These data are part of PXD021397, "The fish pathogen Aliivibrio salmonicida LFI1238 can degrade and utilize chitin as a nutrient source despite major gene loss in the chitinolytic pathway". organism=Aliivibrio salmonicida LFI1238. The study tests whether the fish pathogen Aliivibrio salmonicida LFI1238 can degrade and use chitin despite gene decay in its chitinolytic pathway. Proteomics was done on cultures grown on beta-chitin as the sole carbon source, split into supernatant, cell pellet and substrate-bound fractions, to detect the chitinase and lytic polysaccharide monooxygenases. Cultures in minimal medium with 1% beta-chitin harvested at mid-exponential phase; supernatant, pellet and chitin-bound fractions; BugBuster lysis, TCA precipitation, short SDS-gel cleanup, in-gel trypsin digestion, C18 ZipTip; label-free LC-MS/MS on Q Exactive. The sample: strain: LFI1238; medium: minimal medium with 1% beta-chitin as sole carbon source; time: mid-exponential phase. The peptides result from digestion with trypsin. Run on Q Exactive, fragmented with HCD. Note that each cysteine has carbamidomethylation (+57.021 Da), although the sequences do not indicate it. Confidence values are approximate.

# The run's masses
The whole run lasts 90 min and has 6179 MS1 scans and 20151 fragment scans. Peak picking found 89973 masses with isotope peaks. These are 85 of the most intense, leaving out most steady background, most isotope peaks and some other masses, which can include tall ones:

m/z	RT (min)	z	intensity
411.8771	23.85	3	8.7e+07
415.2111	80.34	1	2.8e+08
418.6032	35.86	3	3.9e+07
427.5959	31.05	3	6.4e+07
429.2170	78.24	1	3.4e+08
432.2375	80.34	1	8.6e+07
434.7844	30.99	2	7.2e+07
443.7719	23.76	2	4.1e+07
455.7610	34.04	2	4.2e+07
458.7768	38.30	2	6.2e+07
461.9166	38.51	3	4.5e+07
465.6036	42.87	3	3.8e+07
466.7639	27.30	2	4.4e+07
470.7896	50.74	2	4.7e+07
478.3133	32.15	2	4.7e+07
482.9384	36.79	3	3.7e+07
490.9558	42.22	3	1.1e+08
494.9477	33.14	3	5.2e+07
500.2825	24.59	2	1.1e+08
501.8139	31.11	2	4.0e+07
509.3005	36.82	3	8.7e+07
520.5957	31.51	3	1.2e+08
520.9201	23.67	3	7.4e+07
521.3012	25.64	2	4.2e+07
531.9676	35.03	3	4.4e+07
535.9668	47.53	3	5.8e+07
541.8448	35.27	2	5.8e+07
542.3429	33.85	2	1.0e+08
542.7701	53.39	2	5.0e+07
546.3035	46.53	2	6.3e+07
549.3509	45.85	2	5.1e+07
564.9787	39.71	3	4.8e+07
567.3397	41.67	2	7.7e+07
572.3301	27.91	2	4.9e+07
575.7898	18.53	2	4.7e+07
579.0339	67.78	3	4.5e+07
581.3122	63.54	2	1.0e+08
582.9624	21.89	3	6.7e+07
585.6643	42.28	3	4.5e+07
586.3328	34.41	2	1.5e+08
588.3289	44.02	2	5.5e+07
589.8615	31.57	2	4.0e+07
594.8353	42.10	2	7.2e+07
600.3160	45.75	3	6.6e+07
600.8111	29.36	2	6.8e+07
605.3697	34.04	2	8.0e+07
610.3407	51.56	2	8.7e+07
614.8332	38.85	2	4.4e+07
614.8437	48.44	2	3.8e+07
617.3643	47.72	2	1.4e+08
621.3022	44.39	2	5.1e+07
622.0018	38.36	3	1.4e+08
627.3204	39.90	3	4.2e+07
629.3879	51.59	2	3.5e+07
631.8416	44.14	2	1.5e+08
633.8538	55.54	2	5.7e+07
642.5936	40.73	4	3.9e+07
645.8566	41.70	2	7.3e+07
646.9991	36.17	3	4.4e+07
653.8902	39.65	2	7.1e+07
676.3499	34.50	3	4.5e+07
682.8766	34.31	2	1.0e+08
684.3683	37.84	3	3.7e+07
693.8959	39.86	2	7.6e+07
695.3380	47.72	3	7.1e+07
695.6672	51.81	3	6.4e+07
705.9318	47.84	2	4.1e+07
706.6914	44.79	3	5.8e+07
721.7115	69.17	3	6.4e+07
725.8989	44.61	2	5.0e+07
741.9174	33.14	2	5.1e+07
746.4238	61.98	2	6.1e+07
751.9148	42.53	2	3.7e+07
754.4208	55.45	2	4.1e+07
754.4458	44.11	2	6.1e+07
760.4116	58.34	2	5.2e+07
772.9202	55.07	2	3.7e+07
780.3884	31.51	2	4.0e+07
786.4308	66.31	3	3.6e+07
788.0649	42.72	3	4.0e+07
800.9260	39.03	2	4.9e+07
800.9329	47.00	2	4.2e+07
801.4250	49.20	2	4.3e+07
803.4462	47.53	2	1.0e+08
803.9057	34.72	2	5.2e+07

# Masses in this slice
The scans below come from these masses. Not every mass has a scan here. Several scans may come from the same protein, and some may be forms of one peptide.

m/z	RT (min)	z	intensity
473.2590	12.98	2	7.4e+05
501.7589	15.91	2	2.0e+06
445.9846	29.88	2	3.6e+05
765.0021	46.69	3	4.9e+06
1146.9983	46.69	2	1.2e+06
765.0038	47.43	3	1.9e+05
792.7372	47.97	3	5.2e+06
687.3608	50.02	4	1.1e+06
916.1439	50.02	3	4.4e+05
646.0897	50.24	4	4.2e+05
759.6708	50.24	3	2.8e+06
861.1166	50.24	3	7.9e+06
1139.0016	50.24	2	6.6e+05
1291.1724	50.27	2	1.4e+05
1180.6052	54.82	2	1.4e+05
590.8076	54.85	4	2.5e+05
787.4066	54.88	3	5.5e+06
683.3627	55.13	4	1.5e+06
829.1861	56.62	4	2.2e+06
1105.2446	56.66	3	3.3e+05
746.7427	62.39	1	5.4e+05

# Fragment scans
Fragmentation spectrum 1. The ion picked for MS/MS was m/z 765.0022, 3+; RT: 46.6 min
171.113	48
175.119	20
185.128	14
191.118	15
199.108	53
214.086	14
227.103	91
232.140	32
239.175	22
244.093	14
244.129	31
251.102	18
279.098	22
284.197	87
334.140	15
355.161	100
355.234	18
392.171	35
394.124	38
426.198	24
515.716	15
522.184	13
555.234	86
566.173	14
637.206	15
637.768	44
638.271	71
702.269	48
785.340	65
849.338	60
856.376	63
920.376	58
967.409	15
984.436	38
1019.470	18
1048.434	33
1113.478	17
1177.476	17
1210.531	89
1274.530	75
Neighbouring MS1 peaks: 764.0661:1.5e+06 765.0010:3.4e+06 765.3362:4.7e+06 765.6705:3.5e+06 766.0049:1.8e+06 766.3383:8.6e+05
Possible identities:
#1 GLLAGDYDDVPEQAFM(ox)YCGR [99%]
Identified fragments:
171.113	48	b2
175.119	20	y1
185.128	14	int(LA)
191.118	15	?
199.108	53	int(PE-CO)
214.086	14	?
227.103	91	int(PE)
232.140	32	y2
239.175	22	?
244.093	14	int(AGD)
244.129	31	?
251.102	18	int(DY-CO)
279.098	22	int(DY)
284.197	87	b3
334.140	15	?
355.161	100	int(PEQ)
355.234	18	b4
392.171	35	y3
394.124	38	int(DYD)
426.198	24	int(PEQA)
515.716	15	?
522.184	13	?
555.234	86	y4
566.173	14	?
637.206	15	?
637.768	44	y10(2+)
638.271	71	y5-CH4SO
702.269	48	y5
785.340	65	y6-CH4SO
849.338	60	y6
856.376	63	y7-CH4SO
920.376	58	y7
967.409	15	?
984.436	38	y8-CH4SO
1019.470	18	b10
1048.434	33	y8
1113.478	17	y9-CH4SO
1177.476	17	y9
1210.531	89	y10-CH4SO
1274.530	75	y10

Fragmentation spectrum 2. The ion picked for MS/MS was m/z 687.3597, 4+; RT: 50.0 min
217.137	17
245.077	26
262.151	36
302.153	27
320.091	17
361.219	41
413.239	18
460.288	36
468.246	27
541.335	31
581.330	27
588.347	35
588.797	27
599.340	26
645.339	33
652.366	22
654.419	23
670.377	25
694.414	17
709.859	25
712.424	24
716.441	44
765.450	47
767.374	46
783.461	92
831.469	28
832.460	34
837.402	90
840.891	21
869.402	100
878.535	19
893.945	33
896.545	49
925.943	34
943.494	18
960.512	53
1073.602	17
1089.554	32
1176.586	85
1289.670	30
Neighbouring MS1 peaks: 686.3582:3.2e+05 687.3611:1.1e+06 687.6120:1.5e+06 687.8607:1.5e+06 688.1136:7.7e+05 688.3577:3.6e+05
Possible identities:
#1 ELKDIIAILGM(ox)DELSEEDKQVVSR [99%]
Identified fragments:
217.137	17	?
245.077	26	int(DE)
262.151	36	y2
302.153	27	?
320.091	17	int(GM(ox)D)
361.219	41	y3
413.239	18	int(DIIA)
460.288	36	y4
468.246	27	b4-H2O
541.335	31	?
581.330	27	b5-H2O
588.347	35	y5
588.797	27	y10(2+)
599.340	26	b5
645.339	33	y11(2+)
652.366	22	?
654.419	23	?
670.377	25	?
694.414	17	b6-H2O
709.859	25	y12(2+)
712.424	24	b6
716.441	44	y6
765.450	47	b7-H2O
767.374	46	y13(2+)
783.461	92	b7
831.469	28	y7
832.460	34	?
837.402	90	y15-CH4SO(2+)
840.891	21	y14(2+)
869.402	100	y15(2+)
878.535	19	b8-H2O
893.945	33	y16-CH4SO(2+)
896.545	49	b8
925.943	34	y16(2+)
943.494	18	?
960.512	53	y8
1073.602	17	?
1089.554	32	y9
1176.586	85	y10
1289.670	30	y11

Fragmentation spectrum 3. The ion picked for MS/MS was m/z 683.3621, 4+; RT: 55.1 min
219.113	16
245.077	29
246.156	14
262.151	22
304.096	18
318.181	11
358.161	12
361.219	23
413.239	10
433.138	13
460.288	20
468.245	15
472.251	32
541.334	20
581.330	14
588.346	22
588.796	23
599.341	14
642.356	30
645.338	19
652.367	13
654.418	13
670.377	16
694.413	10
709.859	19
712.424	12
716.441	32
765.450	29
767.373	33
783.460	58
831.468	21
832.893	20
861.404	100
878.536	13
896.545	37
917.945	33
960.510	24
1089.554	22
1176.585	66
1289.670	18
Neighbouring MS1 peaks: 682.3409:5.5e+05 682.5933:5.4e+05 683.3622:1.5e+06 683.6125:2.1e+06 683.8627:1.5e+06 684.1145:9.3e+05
Relative to scan 2, the neutral mass is about 15.99 Da lighter. Shared peaks include that scan's y8, y9, y10, y10(2+), y11, y11(2+), y12(2+) and y13(2+). Moved by the same mass, divided by the ion's charge: that scan's y14(2+) to 832.893, y15(2+) to 861.404, y16(2+) to 917.945.
Possible identities:
#1 ELKDIIAILGMDELSEEDKQVVSR [99%]
Identified fragments:
219.113	16	?
245.077	29	int(DE)
246.156	14	?
262.151	22	y2
304.096	18	int(GMD)
318.181	11	?
358.161	12	int(DEL)
361.219	23	y3
413.239	10	int(DIIA)
433.138	13	int(GMDE)
460.288	20	y4
468.245	15	b4-H2O
472.251	32	?
541.334	20	?
581.330	14	b5-H2O
588.346	22	y5
588.796	23	y10(2+)
599.341	14	b5
642.356	30	?
645.338	19	y11(2+)
652.367	13	?
654.418	13	?
670.377	16	?
694.413	10	b6-H2O
709.859	19	y12(2+)
712.424	12	b6
716.441	32	y6
765.450	29	b7-H2O
767.373	33	y13(2+)
783.460	58	b7
831.468	21	y7
832.893	20	y14(2+)
861.404	100	y15(2+)
878.536	13	b8-H2O
896.545	37	b8
917.945	33	y16(2+)
960.510	24	y8
1089.554	22	y9
1176.585	66	y10
1289.670	18	y11

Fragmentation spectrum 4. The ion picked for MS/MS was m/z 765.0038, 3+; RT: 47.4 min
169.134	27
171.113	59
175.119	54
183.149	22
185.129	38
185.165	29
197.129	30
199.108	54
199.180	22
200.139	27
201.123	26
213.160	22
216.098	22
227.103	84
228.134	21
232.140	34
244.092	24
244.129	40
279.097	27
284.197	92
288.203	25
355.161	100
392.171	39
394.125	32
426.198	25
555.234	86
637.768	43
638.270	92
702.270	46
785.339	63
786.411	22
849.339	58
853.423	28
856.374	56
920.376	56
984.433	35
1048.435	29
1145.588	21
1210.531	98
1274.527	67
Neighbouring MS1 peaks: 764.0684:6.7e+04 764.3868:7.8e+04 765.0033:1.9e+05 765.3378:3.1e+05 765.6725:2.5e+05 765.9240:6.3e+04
Same precursor as scan 1. The peaks in common include that scan's y3, y4, y5, y6, y7, y8, y10 and y10(2+).
Possible identities:
#1 GLLAGDYDDVPEQAFM(ox)YCGR [99%]
Identified fragments:
169.134	27	?
171.113	59	b2
175.119	54	y1
183.149	22	?
185.129	38	?
185.165	29	?
197.129	30	?
199.108	54	?
199.180	22	?
200.139	27	?
201.123	26	?
213.160	22	?
216.098	22	?
227.103	84	?
228.134	21	?
232.140	34	y2
244.092	24	int(AGD)
244.129	40	?
279.097	27	?
284.197	92	b3
288.203	25	?
355.161	100	int(PEQ)
392.171	39	y3
394.125	32	int(DYD)
426.198	25	int(PEQA)
555.234	86	y4
637.768	43	y10(2+)
638.270	92	y5-CH4SO
702.270	46	y5
785.339	63	y6-CH4SO
786.411	22	?
849.339	58	y6
853.423	28	?
856.374	56	y7-CH4SO
920.376	56	y7
984.433	35	y8-CH4SO
1048.435	29	y8
1145.588	21	?
1210.531	98	y10-CH4SO
1274.527	67	y10

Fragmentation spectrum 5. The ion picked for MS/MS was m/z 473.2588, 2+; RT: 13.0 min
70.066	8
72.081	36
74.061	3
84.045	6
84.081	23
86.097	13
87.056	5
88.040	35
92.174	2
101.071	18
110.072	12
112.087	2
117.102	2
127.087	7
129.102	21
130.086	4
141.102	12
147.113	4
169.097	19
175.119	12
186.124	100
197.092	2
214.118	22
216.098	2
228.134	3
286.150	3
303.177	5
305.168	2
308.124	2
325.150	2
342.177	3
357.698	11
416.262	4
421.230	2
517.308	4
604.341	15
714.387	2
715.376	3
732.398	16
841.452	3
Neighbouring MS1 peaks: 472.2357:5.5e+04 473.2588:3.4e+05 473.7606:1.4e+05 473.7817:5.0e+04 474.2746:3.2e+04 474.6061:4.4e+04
Possible identities:
#1 NVQSTLQR [99%]
Identified fragments:
70.066	8	?
72.081	36	immonium V
74.061	3	immonium T
84.045	6	immonium Q-NH3
84.081	23	?
86.097	13	immonium L/I
87.056	5	a1
88.040	35	?
92.174	2	?
101.071	18	immonium Q
110.072	12	?
112.087	2	immonium R-NH3
117.102	2	?
127.087	7	?
129.102	21	?
130.086	4	?
141.102	12	?
147.113	4	?
169.097	19	?
175.119	12	y1
186.124	100	a2
197.092	2	b2-NH3
214.118	22	b2
216.098	2	int(QS)
228.134	3	int(VQ)
286.150	3	y2-NH3
303.177	5	y2
305.168	2	?
308.124	2	?
325.150	2	b3-NH3
342.177	3	b3
357.698	11	y6-H2O(2+)
416.262	4	y3
421.230	2	?
517.308	4	y4
604.341	15	y5
714.387	2	y6-H2O
715.376	3	y6-NH3
732.398	16	y6
841.452	3	?

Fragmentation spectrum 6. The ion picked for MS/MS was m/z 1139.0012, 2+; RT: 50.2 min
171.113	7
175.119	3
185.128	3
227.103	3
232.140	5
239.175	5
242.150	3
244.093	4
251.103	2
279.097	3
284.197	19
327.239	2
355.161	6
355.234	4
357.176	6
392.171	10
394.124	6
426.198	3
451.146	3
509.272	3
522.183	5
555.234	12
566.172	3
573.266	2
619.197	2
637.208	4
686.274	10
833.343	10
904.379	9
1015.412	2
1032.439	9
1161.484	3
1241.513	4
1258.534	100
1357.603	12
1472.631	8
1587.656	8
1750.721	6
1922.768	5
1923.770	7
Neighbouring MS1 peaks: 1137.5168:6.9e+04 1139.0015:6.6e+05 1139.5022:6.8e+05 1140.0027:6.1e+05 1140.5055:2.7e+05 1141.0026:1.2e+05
Against scan 1, this peptide measures about 16.00 Da lighter. The peaks in common include that scan's b2, b3, b4, y1, y2, y3 and y4. Moved by the same mass: that scan's y5 to 686.274, y6 to 833.343, y7 to 904.379, y8 to 1032.439, y9 to 1161.484.
Possible identities:
#1 GLLAGDYDDVPEQAFMYCGR [99%]
Identified fragments:
171.113	7	b2
175.119	3	y1
185.128	3	int(LA)
227.103	3	int(PE)
232.140	5	y2
239.175	5	?
242.150	3	int(LAG)
244.093	4	int(AGD)
251.103	2	int(DY-CO)
279.097	3	int(DY)
284.197	19	b3
327.239	2	a4
355.161	6	int(PEQ)
355.234	4	b4
357.176	6	int(LAGD)
392.171	10	y3
394.124	6	int(DYD)
426.198	3	int(PEQA)
451.146	3	int(GDYD)
509.272	3	b6-H2O
522.183	5	?
555.234	12	y4
566.172	3	?
573.266	2	int(PEQAF)
619.197	2	?
637.208	4	?
686.274	10	y5
833.343	10	y6
904.379	9	y7
1015.412	2	y8-NH3
1032.439	9	y8
1161.484	3	y9
1241.513	4	y10-NH3
1258.534	100	y10
1357.603	12	y11
1472.631	8	y12
1587.656	8	y13
1750.721	6	y14
1922.768	5	y16
1923.770	7	y16 iso1

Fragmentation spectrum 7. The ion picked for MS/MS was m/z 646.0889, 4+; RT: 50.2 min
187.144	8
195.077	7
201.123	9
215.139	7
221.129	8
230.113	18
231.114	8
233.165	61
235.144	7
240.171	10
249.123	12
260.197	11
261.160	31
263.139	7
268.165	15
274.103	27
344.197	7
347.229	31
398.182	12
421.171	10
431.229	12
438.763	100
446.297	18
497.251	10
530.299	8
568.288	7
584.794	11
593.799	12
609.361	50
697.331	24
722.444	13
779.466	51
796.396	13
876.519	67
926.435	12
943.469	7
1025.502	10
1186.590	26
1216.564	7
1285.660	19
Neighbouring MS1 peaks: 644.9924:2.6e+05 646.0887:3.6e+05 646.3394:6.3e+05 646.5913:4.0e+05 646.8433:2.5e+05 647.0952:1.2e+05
Possible identities:
#1 FLTQPYHVAEVFTGDPGIYVSLK [90%]
Identified fragments:
187.144	8	?
195.077	7	?
201.123	9	int(SL)
215.139	7	y4-NH3(2+)
221.129	8	int(FT-CO)
230.113	18	int(TQ)
231.114	8	int(FT-H2O)
233.165	61	a2
235.144	7	int(YV-CO)
240.171	10	?
249.123	12	int(FT)
260.197	11	y2
261.160	31	b2
263.139	7	int(YV)
268.165	15	int(PGI)
274.103	27	int(TGD)
344.197	7	b3-H2O
347.229	31	y3
398.182	12	int(PYH)
421.171	10	int(FTGD)
431.229	12	int(PGIY)
438.763	100	y8(2+)
446.297	18	y4
497.251	10	int(PYHV)
530.299	8	int(PGIYV)
568.288	7	int(PYHVA)
584.794	11	b10-H2O(2+)
593.799	12	b10(2+)
609.361	50	y5
697.331	24	int(PYHVAE)
722.444	13	y6
779.466	51	y7
796.396	13	?
876.519	67	y8
926.435	12	?
943.469	7	?
1025.502	10	?
1186.590	26	b10
1216.564	7	?
1285.660	19	b11

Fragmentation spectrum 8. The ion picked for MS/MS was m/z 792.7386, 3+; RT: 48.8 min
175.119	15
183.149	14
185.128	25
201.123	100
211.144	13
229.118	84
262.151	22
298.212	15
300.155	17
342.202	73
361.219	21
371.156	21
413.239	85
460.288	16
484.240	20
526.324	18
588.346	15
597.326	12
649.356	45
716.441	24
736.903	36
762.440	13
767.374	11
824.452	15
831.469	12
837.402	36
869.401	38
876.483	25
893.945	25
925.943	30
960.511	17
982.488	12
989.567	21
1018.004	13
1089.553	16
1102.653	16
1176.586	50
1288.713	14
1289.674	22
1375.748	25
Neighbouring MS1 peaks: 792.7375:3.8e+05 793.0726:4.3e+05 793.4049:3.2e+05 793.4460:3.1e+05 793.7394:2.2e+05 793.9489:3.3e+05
Against scan 2, this peptide measures about 370.22 Da lighter. Recurring here: scan 2's y7, y8, y9, y10, y11, y13(2+), y15(2+) and y16(2+). Moved by the same mass: that scan's b5 to 229.118 (b2 here), b6 to 342.202 (b3 here), b7 to 413.239 (b4 here), b8 to 526.324 (b5 here).
Possible identities:
#1 DIIAILGM(ox)DELSEEDKQVVSR [99%]
Identified fragments:
175.119	15	y1
183.149	14	?
185.128	25	int(IA)
201.123	100	a2
211.144	13	?
229.118	84	b2
262.151	22	y2
298.212	15	int(IIA)
300.155	17	?
342.202	73	b3
361.219	21	y3
371.156	21	?
413.239	85	b4
460.288	16	y4
484.240	20	?
526.324	18	b5
588.346	15	y5
597.326	12	?
649.356	45	?
716.441	24	y6
736.903	36	?
762.440	13	?
767.374	11	y13(2+)
824.452	15	?
831.469	12	y7
837.402	36	y15-CH4SO(2+)
869.401	38	y15(2+)
876.483	25	?
893.945	25	y16-CH4SO(2+)
925.943	30	y16(2+)
960.511	17	y8
982.488	12	y17(2+)
989.567	21	?
1018.004	13	y18(2+)
1089.553	16	y9
1102.653	16	?
1176.586	50	y10
1288.713	14	?
1289.674	22	y11
1375.748	25	?
Further peaks fit a co-eluting peptide: IPSGELLNLPYLEK, charge 2, m/z 793.45; its peaks: 211.144 is b2 | 484.240 is b5 | 597.326 is b6 | 649.356 is y5 | 762.440 is y6 | 824.452 is b8 | 876.483 is y7 | 989.567 is y8 | 1102.653 is y9 | 1288.713 is y11 | 1375.748 is y12

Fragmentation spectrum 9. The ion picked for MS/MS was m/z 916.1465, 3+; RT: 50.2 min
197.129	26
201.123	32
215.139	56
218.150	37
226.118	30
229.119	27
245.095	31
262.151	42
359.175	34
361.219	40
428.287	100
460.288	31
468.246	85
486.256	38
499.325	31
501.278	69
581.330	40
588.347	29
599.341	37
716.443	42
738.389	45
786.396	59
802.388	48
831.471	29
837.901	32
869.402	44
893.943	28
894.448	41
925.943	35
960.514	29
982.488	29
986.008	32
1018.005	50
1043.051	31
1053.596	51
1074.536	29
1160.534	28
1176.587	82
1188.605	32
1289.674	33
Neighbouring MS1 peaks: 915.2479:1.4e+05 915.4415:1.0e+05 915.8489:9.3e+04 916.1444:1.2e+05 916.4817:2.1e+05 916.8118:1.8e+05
The same neutral mass as scan 2, in a different charge state and at about the same time. The peaks in common include that scan's y5, y6, y7, y8, y10, y11, y15(2+) and y16(2+).
Possible identities:
#1 ELKDIIAILGM(ox)DELSEEDKQVVSR [99%]
Identified fragments:
197.129	26	?
201.123	32	int(LS)
215.139	56	a2
218.150	37	?
226.118	30	?
229.119	27	int(DI)
245.095	31	?
262.151	42	y2
359.175	34	?
361.219	40	y3
428.287	100	?
460.288	31	y4
468.246	85	b4-H2O
486.256	38	b4
499.325	31	?
501.278	69	?
581.330	40	b5-H2O
588.347	29	y5
599.341	37	b5
716.443	42	y6
738.389	45	?
786.396	59	?
802.388	48	?
831.471	29	y7
837.901	32	?
869.402	44	y15(2+)
893.943	28	y16-CH4SO(2+)
894.448	41	y16-CH4SO(2+) iso1
925.943	35	y16(2+)
960.514	29	y8
982.488	29	y17(2+)
986.008	32	y18-CH4SO(2+)
1018.005	50	y18(2+)
1043.051	31	?
1053.596	51	?
1074.536	29	y19(2+)
1160.534	28	?
1176.587	82	y10
1188.605	32	y21(2+)
1289.674	33	y11

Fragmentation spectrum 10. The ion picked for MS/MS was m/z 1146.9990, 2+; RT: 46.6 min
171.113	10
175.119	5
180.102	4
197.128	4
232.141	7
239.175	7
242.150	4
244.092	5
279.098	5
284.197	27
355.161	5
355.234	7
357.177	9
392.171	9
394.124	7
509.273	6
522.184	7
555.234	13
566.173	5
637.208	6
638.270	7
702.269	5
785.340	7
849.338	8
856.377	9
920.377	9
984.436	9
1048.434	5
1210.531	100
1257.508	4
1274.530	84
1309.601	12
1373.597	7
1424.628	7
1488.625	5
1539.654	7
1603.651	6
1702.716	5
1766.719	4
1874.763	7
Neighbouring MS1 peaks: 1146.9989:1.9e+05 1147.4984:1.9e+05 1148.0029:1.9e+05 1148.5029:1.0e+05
Same neutral mass as scan 1, in a different charge state and at about the same time. Shared peaks include that scan's y2, y3, y4, y5, y6, y7, y8 and y10.
Possible identities:
#1 GLLAGDYDDVPEQAFM(ox)YCGR [99%]
Identified fragments:
171.113	10	b2
175.119	5	y1
180.102	4	?
197.128	4	int(VP)
232.141	7	y2
239.175	7	?
242.150	4	int(LAG)
244.092	5	int(AGD)
279.098	5	int(DY)
284.197	27	b3
355.161	5	int(PEQ)
355.234	7	b4
357.177	9	int(LAGD)
392.171	9	y3
394.124	7	int(DYD)
509.273	6	b6-H2O
522.184	7	?
555.234	13	y4
566.173	5	?
637.208	6	?
638.270	7	y5-CH4SO
702.269	5	y5
785.340	7	y6-CH4SO
849.338	8	y6
856.377	9	y7-CH4SO
920.377	9	y7
984.436	9	y8-CH4SO
1048.434	5	y8
1210.531	100	y10-CH4SO
1257.508	4	y10-NH3
1274.530	84	y10
1309.601	12	y11-CH4SO
1373.597	7	?
1424.628	7	y12-CH4SO
1488.625	5	y12
1539.654	7	y13-CH4SO
1603.651	6	y13
1702.716	5	y14-CH4SO
1766.719	4	y14
1874.763	7	y16-CH4SO

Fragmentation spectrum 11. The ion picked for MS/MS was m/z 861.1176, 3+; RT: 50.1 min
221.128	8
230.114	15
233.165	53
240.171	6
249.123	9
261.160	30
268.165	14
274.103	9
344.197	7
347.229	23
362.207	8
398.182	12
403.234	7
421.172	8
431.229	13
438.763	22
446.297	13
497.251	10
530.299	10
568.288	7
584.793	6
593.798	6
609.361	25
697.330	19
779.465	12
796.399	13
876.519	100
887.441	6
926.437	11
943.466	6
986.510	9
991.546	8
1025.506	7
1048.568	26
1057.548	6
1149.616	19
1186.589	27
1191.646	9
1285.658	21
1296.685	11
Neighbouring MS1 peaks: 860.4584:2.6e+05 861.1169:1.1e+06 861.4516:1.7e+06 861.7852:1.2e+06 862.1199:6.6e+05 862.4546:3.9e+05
Same neutral mass as scan 7, at another charge and at about the same time. Recurring here: that scan's b10(2+), b11, y3, y4, y5, y7, y8 and y8(2+).
Possible identities:
#1 FLTQPYHVAEVFTGDPGIYVSLK [99%]
Identified fragments:
221.128	8	int(FT-CO)
230.114	15	int(TQ)
233.165	53	a2
240.171	6	?
249.123	9	int(FT)
261.160	30	b2
268.165	14	int(PGI)
274.103	9	int(TGD)
344.197	7	b3-H2O
347.229	23	y3
362.207	8	b3
398.182	12	int(PYH)
403.234	7	?
421.172	8	int(FTGD)
431.229	13	int(PGIY)
438.763	22	y8(2+)
446.297	13	y4
497.251	10	int(PYHV)
530.299	10	int(PGIYV)
568.288	7	int(PYHVA)
584.793	6	b10-H2O(2+)
593.798	6	b10(2+)
609.361	25	y5
697.330	19	int(PYHVAE)
779.465	12	y7
796.399	13	?
876.519	100	y8
887.441	6	b7
926.437	11	?
943.466	6	?
986.510	9	b8
991.546	8	y9
1025.506	7	?
1048.568	26	y10
1057.548	6	b9
1149.616	19	y11
1186.589	27	b10
1191.646	9	?
1285.658	21	b11
1296.685	11	y12

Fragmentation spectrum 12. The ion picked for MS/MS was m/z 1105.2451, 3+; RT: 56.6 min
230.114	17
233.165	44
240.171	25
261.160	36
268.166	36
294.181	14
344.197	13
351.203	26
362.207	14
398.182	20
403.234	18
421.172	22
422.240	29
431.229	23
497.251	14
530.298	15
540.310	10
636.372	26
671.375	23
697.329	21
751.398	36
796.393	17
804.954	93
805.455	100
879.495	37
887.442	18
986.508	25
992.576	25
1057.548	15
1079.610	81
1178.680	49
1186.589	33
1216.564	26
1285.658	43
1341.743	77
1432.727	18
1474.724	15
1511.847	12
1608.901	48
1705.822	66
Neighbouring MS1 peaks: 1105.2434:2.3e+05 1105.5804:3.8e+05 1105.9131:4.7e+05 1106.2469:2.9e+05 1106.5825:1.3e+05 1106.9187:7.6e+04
Against scan 11, the neutral mass is about 732.38 Da heavier. Recurring here: that scan's b2, b3, b7, b8, b9, b10 and b11. Moved by the same mass: scan 11's y3 to 1079.610 (y10 here), y4 to 1178.680 (y11 here), y5 to 1341.743 (y12 here), y7 to 1511.847 (y14 here), y8 to 1608.901 (y15 here).
Possible identities:
#1 FLTQPYHVAEVFTGDPGIYVSLKDTLAGFK [99%]
Identified fragments:
230.114	17	int(TQ)
233.165	44	a2
240.171	25	?
261.160	36	b2
268.166	36	y5(2+)
294.181	14	y2
344.197	13	b3-H2O
351.203	26	y3
362.207	14	b3
398.182	20	int(PYH)
403.234	18	?
421.172	22	int(FTGD)
422.240	29	y4
431.229	23	int(PGIY)
497.251	14	int(PYHV)
530.298	15	int(PGIYV)
540.310	10	y10(2+)
636.372	26	y6
671.375	23	y12(2+)
697.329	21	int(PYHVAE)
751.398	36	y7
796.393	17	?
804.954	93	y15(2+)
805.455	100	y15(2+) iso1
879.495	37	y8
887.442	18	b7
986.508	25	b8
992.576	25	y9
1057.548	15	b9
1079.610	81	y10
1178.680	49	y11
1186.589	33	b10
1216.564	26	?
1285.658	43	b11
1341.743	77	y12
1432.727	18	b12
1474.724	15	?
1511.847	12	y14
1608.901	48	y15
1705.822	66	b15

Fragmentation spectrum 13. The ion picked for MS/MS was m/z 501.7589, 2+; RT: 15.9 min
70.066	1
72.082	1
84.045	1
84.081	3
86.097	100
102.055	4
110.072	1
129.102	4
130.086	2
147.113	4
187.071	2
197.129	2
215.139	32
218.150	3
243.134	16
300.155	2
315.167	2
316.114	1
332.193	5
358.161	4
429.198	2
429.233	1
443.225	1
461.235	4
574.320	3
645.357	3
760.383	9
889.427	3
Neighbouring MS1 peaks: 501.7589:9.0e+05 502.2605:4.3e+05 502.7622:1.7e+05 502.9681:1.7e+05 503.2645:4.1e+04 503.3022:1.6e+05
Possible identities:
#1 IEDALENAK [99%]
Identified fragments:
70.066	1	?
72.082	1	?
84.045	1	immonium E-H2O
84.081	3	immonium K-NH3
86.097	100	immonium L/I
102.055	4	immonium E
110.072	1	?
129.102	4	y1-H2O
130.086	2	y1-NH3
147.113	4	y1
187.071	2	int(DA)
197.129	2	?
215.139	32	a2
218.150	3	y2
243.134	16	b2
300.155	2	int(DAL)
315.167	2	y3-NH3
316.114	1	int(EDA)
332.193	5	y3
358.161	4	b3
429.198	2	b4
429.233	1	?
443.225	1	y4-H2O
461.235	4	y4
574.320	3	y5
645.357	3	y6
760.383	9	y7
889.427	3	y8

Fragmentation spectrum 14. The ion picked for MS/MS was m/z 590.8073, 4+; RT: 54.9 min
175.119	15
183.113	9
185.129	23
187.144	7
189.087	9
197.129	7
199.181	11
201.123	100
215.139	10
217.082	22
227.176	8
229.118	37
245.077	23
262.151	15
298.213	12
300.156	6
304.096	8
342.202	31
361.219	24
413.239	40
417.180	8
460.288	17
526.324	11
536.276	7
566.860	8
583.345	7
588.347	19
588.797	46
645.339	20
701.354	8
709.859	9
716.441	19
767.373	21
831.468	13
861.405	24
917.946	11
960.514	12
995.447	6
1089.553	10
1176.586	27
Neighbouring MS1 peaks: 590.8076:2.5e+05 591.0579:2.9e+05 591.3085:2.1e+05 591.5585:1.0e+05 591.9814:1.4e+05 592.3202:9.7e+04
Relative to scan 8, the neutral mass is about 15.99 Da lighter. The peaks in common include scan 8's y4, y5, y6, y7, y8, y9, y10 and y13(2+). Shifted by that mass, divided by the ion's charge: that scan's y15(2+) to 861.405, y16(2+) to 917.946.
Possible identities:
#1 DIIAILGMDELSEEDKQVVSR [99%]
Identified fragments:
175.119	15	y1
183.113	9	?
185.129	23	int(IA)
187.144	7	?
189.087	9	int(SE-CO)
197.129	7	?
199.181	11	int(II-CO)
201.123	100	a2
215.139	10	?
217.082	22	int(SE)
227.176	8	int(II)
229.118	37	b2
245.077	23	int(DE)
262.151	15	y2
298.213	12	int(IIA)
300.156	6	?
304.096	8	int(GMD)
342.202	31	b3
361.219	24	y3
413.239	40	b4
417.180	8	int(LGMD)
460.288	17	y4
526.324	11	b5
536.276	7	y9-H2O(2+)
566.860	8	?
583.345	7	?
588.347	19	y5
588.797	46	y10(2+)
645.339	20	y11(2+)
701.354	8	?
709.859	9	y12(2+)
716.441	19	y6
767.373	21	y13(2+)
831.468	13	y7
861.405	24	y15(2+)
917.946	11	y16(2+)
960.514	12	y8
995.447	6	?
1089.553	10	y9
1176.586	27	y10

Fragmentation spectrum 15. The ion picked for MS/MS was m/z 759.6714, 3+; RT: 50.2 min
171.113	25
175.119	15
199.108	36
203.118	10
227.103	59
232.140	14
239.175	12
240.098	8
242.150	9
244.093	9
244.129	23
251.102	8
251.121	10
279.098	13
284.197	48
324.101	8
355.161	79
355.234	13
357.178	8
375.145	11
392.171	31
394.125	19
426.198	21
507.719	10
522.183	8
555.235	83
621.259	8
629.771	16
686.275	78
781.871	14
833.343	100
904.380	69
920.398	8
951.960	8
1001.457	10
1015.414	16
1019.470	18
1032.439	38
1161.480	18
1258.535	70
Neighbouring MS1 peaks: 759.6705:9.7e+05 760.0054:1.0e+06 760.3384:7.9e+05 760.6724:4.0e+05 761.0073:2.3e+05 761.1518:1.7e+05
Same neutral mass as scan 6, at another charge and at about the same time. Recurring here: that scan's y3, y4, y5, y6, y7, y8, y9 and y10.
Possible identities:
#1 GLLAGDYDDVPEQAFMYCGR [99%]
Identified fragments:
171.113	25	b2
175.119	15	y1
199.108	36	int(PE-CO)
203.118	10	?
227.103	59	int(PE)
232.140	14	y2
239.175	12	?
240.098	8	?
242.150	9	int(LAG)
244.093	9	int(AGD)
244.129	23	?
251.102	8	int(DY-CO)
251.121	10	?
279.098	13	int(DY)
284.197	48	b3
324.101	8	int(YC)
355.161	79	int(PEQ)
355.234	13	b4
357.178	8	int(LAGD)
375.145	11	y3-NH3
392.171	31	y3
394.125	19	int(DYD)
426.198	21	int(PEQA)
507.719	10	?
522.183	8	?
555.235	83	y4
621.259	8	y10-NH3(2+)
629.771	16	y10(2+)
686.275	78	y5
781.871	14	?
833.343	100	y6
904.380	69	y7
920.398	8	b9
951.960	8	?
1001.457	10	b10-H2O
1015.414	16	y8-NH3
1019.470	18	b10
1032.439	38	y8
1161.480	18	y9
1258.535	70	y10

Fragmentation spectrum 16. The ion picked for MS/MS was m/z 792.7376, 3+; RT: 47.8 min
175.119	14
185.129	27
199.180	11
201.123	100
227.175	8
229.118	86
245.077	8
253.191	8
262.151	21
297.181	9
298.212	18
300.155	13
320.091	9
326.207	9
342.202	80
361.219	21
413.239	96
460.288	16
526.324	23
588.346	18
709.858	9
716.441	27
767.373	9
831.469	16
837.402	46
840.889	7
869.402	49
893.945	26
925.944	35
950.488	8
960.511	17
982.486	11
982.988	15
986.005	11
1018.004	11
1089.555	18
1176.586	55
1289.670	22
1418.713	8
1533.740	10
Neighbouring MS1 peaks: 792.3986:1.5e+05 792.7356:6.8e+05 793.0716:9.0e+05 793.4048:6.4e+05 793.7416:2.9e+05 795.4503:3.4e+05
The same precursor as scan 8. Recurring here: that scan's y9, y10, y11, y13(2+), y15(2+), y16(2+), y17(2+) and y18(2+).
Possible identities:
#1 DIIAILGM(ox)DELSEEDKQVVSR [99%]
Identified fragments:
175.119	14	y1
185.129	27	int(IA)
199.180	11	int(II-CO)
201.123	100	a2
227.175	8	int(II)
229.118	86	b2
245.077	8	int(DE)
253.191	8	?
262.151	21	y2
297.181	9	?
298.212	18	int(IIA)
300.155	13	?
320.091	9	int(GM(ox)D)
326.207	9	?
342.202	80	b3
361.219	21	y3
413.239	96	b4
460.288	16	y4
526.324	23	b5
588.346	18	y5
709.858	9	y12(2+)
716.441	27	y6
767.373	9	y13(2+)
831.469	16	y7
837.402	46	y15-CH4SO(2+)
840.889	7	y14(2+)
869.402	49	y15(2+)
893.945	26	y16-CH4SO(2+)
925.944	35	y16(2+)
950.488	8	y17-CH4SO(2+)
960.511	17	y8
982.486	11	y17(2+)
982.988	15	y17(2+) iso1
986.005	11	y18-CH4SO(2+)
1018.004	11	y18(2+)
1089.555	18	y9
1176.586	55	y10
1289.670	22	y11
1418.713	8	y12
1533.740	10	y13

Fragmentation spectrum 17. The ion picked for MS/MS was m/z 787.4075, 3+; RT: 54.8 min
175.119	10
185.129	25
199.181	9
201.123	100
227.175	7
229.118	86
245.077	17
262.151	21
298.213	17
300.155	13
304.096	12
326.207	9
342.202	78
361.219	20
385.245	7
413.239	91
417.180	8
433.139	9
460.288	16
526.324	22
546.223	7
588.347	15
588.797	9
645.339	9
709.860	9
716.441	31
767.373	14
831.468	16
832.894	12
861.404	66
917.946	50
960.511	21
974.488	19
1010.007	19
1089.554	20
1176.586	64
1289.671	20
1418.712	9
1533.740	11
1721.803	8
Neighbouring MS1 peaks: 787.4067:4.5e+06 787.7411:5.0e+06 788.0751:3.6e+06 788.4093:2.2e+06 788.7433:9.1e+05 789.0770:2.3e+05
Same neutral mass as scan 14, in a different charge state and at about the same time. Recurring here: scan 14's y9, y10, y10(2+), y11(2+), y12(2+), y13(2+), y15(2+) and y16(2+).
Possible identities:
#1 DIIAILGMDELSEEDKQVVSR [99%]
Identified fragments:
175.119	10	y1
185.129	25	int(IA)
199.181	9	int(II-CO)
201.123	100	a2
227.175	7	int(II)
229.118	86	b2
245.077	17	int(DE)
262.151	21	y2
298.213	17	int(IIA)
300.155	13	?
304.096	12	int(GMD)
326.207	9	?
342.202	78	b3
361.219	20	y3
385.245	7	a4
413.239	91	b4
417.180	8	int(LGMD)
433.139	9	int(GMDE)
460.288	16	y4
526.324	22	b5
546.223	7	?
588.347	15	y5
588.797	9	y10(2+)
645.339	9	y11(2+)
709.860	9	y12(2+)
716.441	31	y6
767.373	14	y13(2+)
831.468	16	y7
832.894	12	y14(2+)
861.404	66	y15(2+)
917.946	50	y16(2+)
960.511	21	y8
974.488	19	y17(2+)
1010.007	19	y18(2+)
1089.554	20	y9
1176.586	64	y10
1289.671	20	y11
1418.712	9	y12
1533.740	11	y13
1721.803	8	y15

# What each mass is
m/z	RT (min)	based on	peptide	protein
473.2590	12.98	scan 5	NVQSTLQR	atpD
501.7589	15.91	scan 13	IEDALENAK	atpD
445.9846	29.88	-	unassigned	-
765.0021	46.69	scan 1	GLLAGDYDDVPEQAFM(ox)YCGR	atpD
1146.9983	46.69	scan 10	GLLAGDYDDVPEQAFM(ox)YCGR	atpD
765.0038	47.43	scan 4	GLLAGDYDDVPEQAFM(ox)YCGR	atpD
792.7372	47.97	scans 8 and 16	DIIAILGM(ox)DELSEEDKQVVSR	atpD
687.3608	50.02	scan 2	ELKDIIAILGM(ox)DELSEEDKQVVSR	atpD
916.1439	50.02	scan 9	ELKDIIAILGM(ox)DELSEEDKQVVSR	atpD
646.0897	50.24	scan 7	FLTQPYHVAEVFTGDPGIYVSLK	atpD
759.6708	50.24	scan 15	GLLAGDYDDVPEQAFMYCGR	atpD
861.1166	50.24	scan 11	FLTQPYHVAEVFTGDPGIYVSLK	atpD
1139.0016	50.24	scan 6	GLLAGDYDDVPEQAFMYCGR	atpD
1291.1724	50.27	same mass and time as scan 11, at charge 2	FLTQPYHVAEVFTGDPGIYVSLK	atpD
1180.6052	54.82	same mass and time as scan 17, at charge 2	DIIAILGMDELSEEDKQVVSR	atpD
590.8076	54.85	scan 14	DIIAILGMDELSEEDKQVVSR	atpD
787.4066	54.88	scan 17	DIIAILGMDELSEEDKQVVSR	atpD
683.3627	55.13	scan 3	ELKDIIAILGMDELSEEDKQVVSR	atpD
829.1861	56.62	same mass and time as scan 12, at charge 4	FLTQPYHVAEVFTGDPGIYVSLKDTLAGFK	atpD
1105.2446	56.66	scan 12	FLTQPYHVAEVFTGDPGIYVSLKDTLAGFK	atpD
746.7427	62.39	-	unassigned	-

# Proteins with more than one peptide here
- Scans 1, 2, 3, 4, 5, 6, 7, 8, 9, 10, 11, 12, 13, 14, 15, 16 and 17: 7 peptides of ATP synthase subunit beta (atpD, B6EHG4). These scans cover residues 367-374, 377-400 and 407-465 of its 467 residues.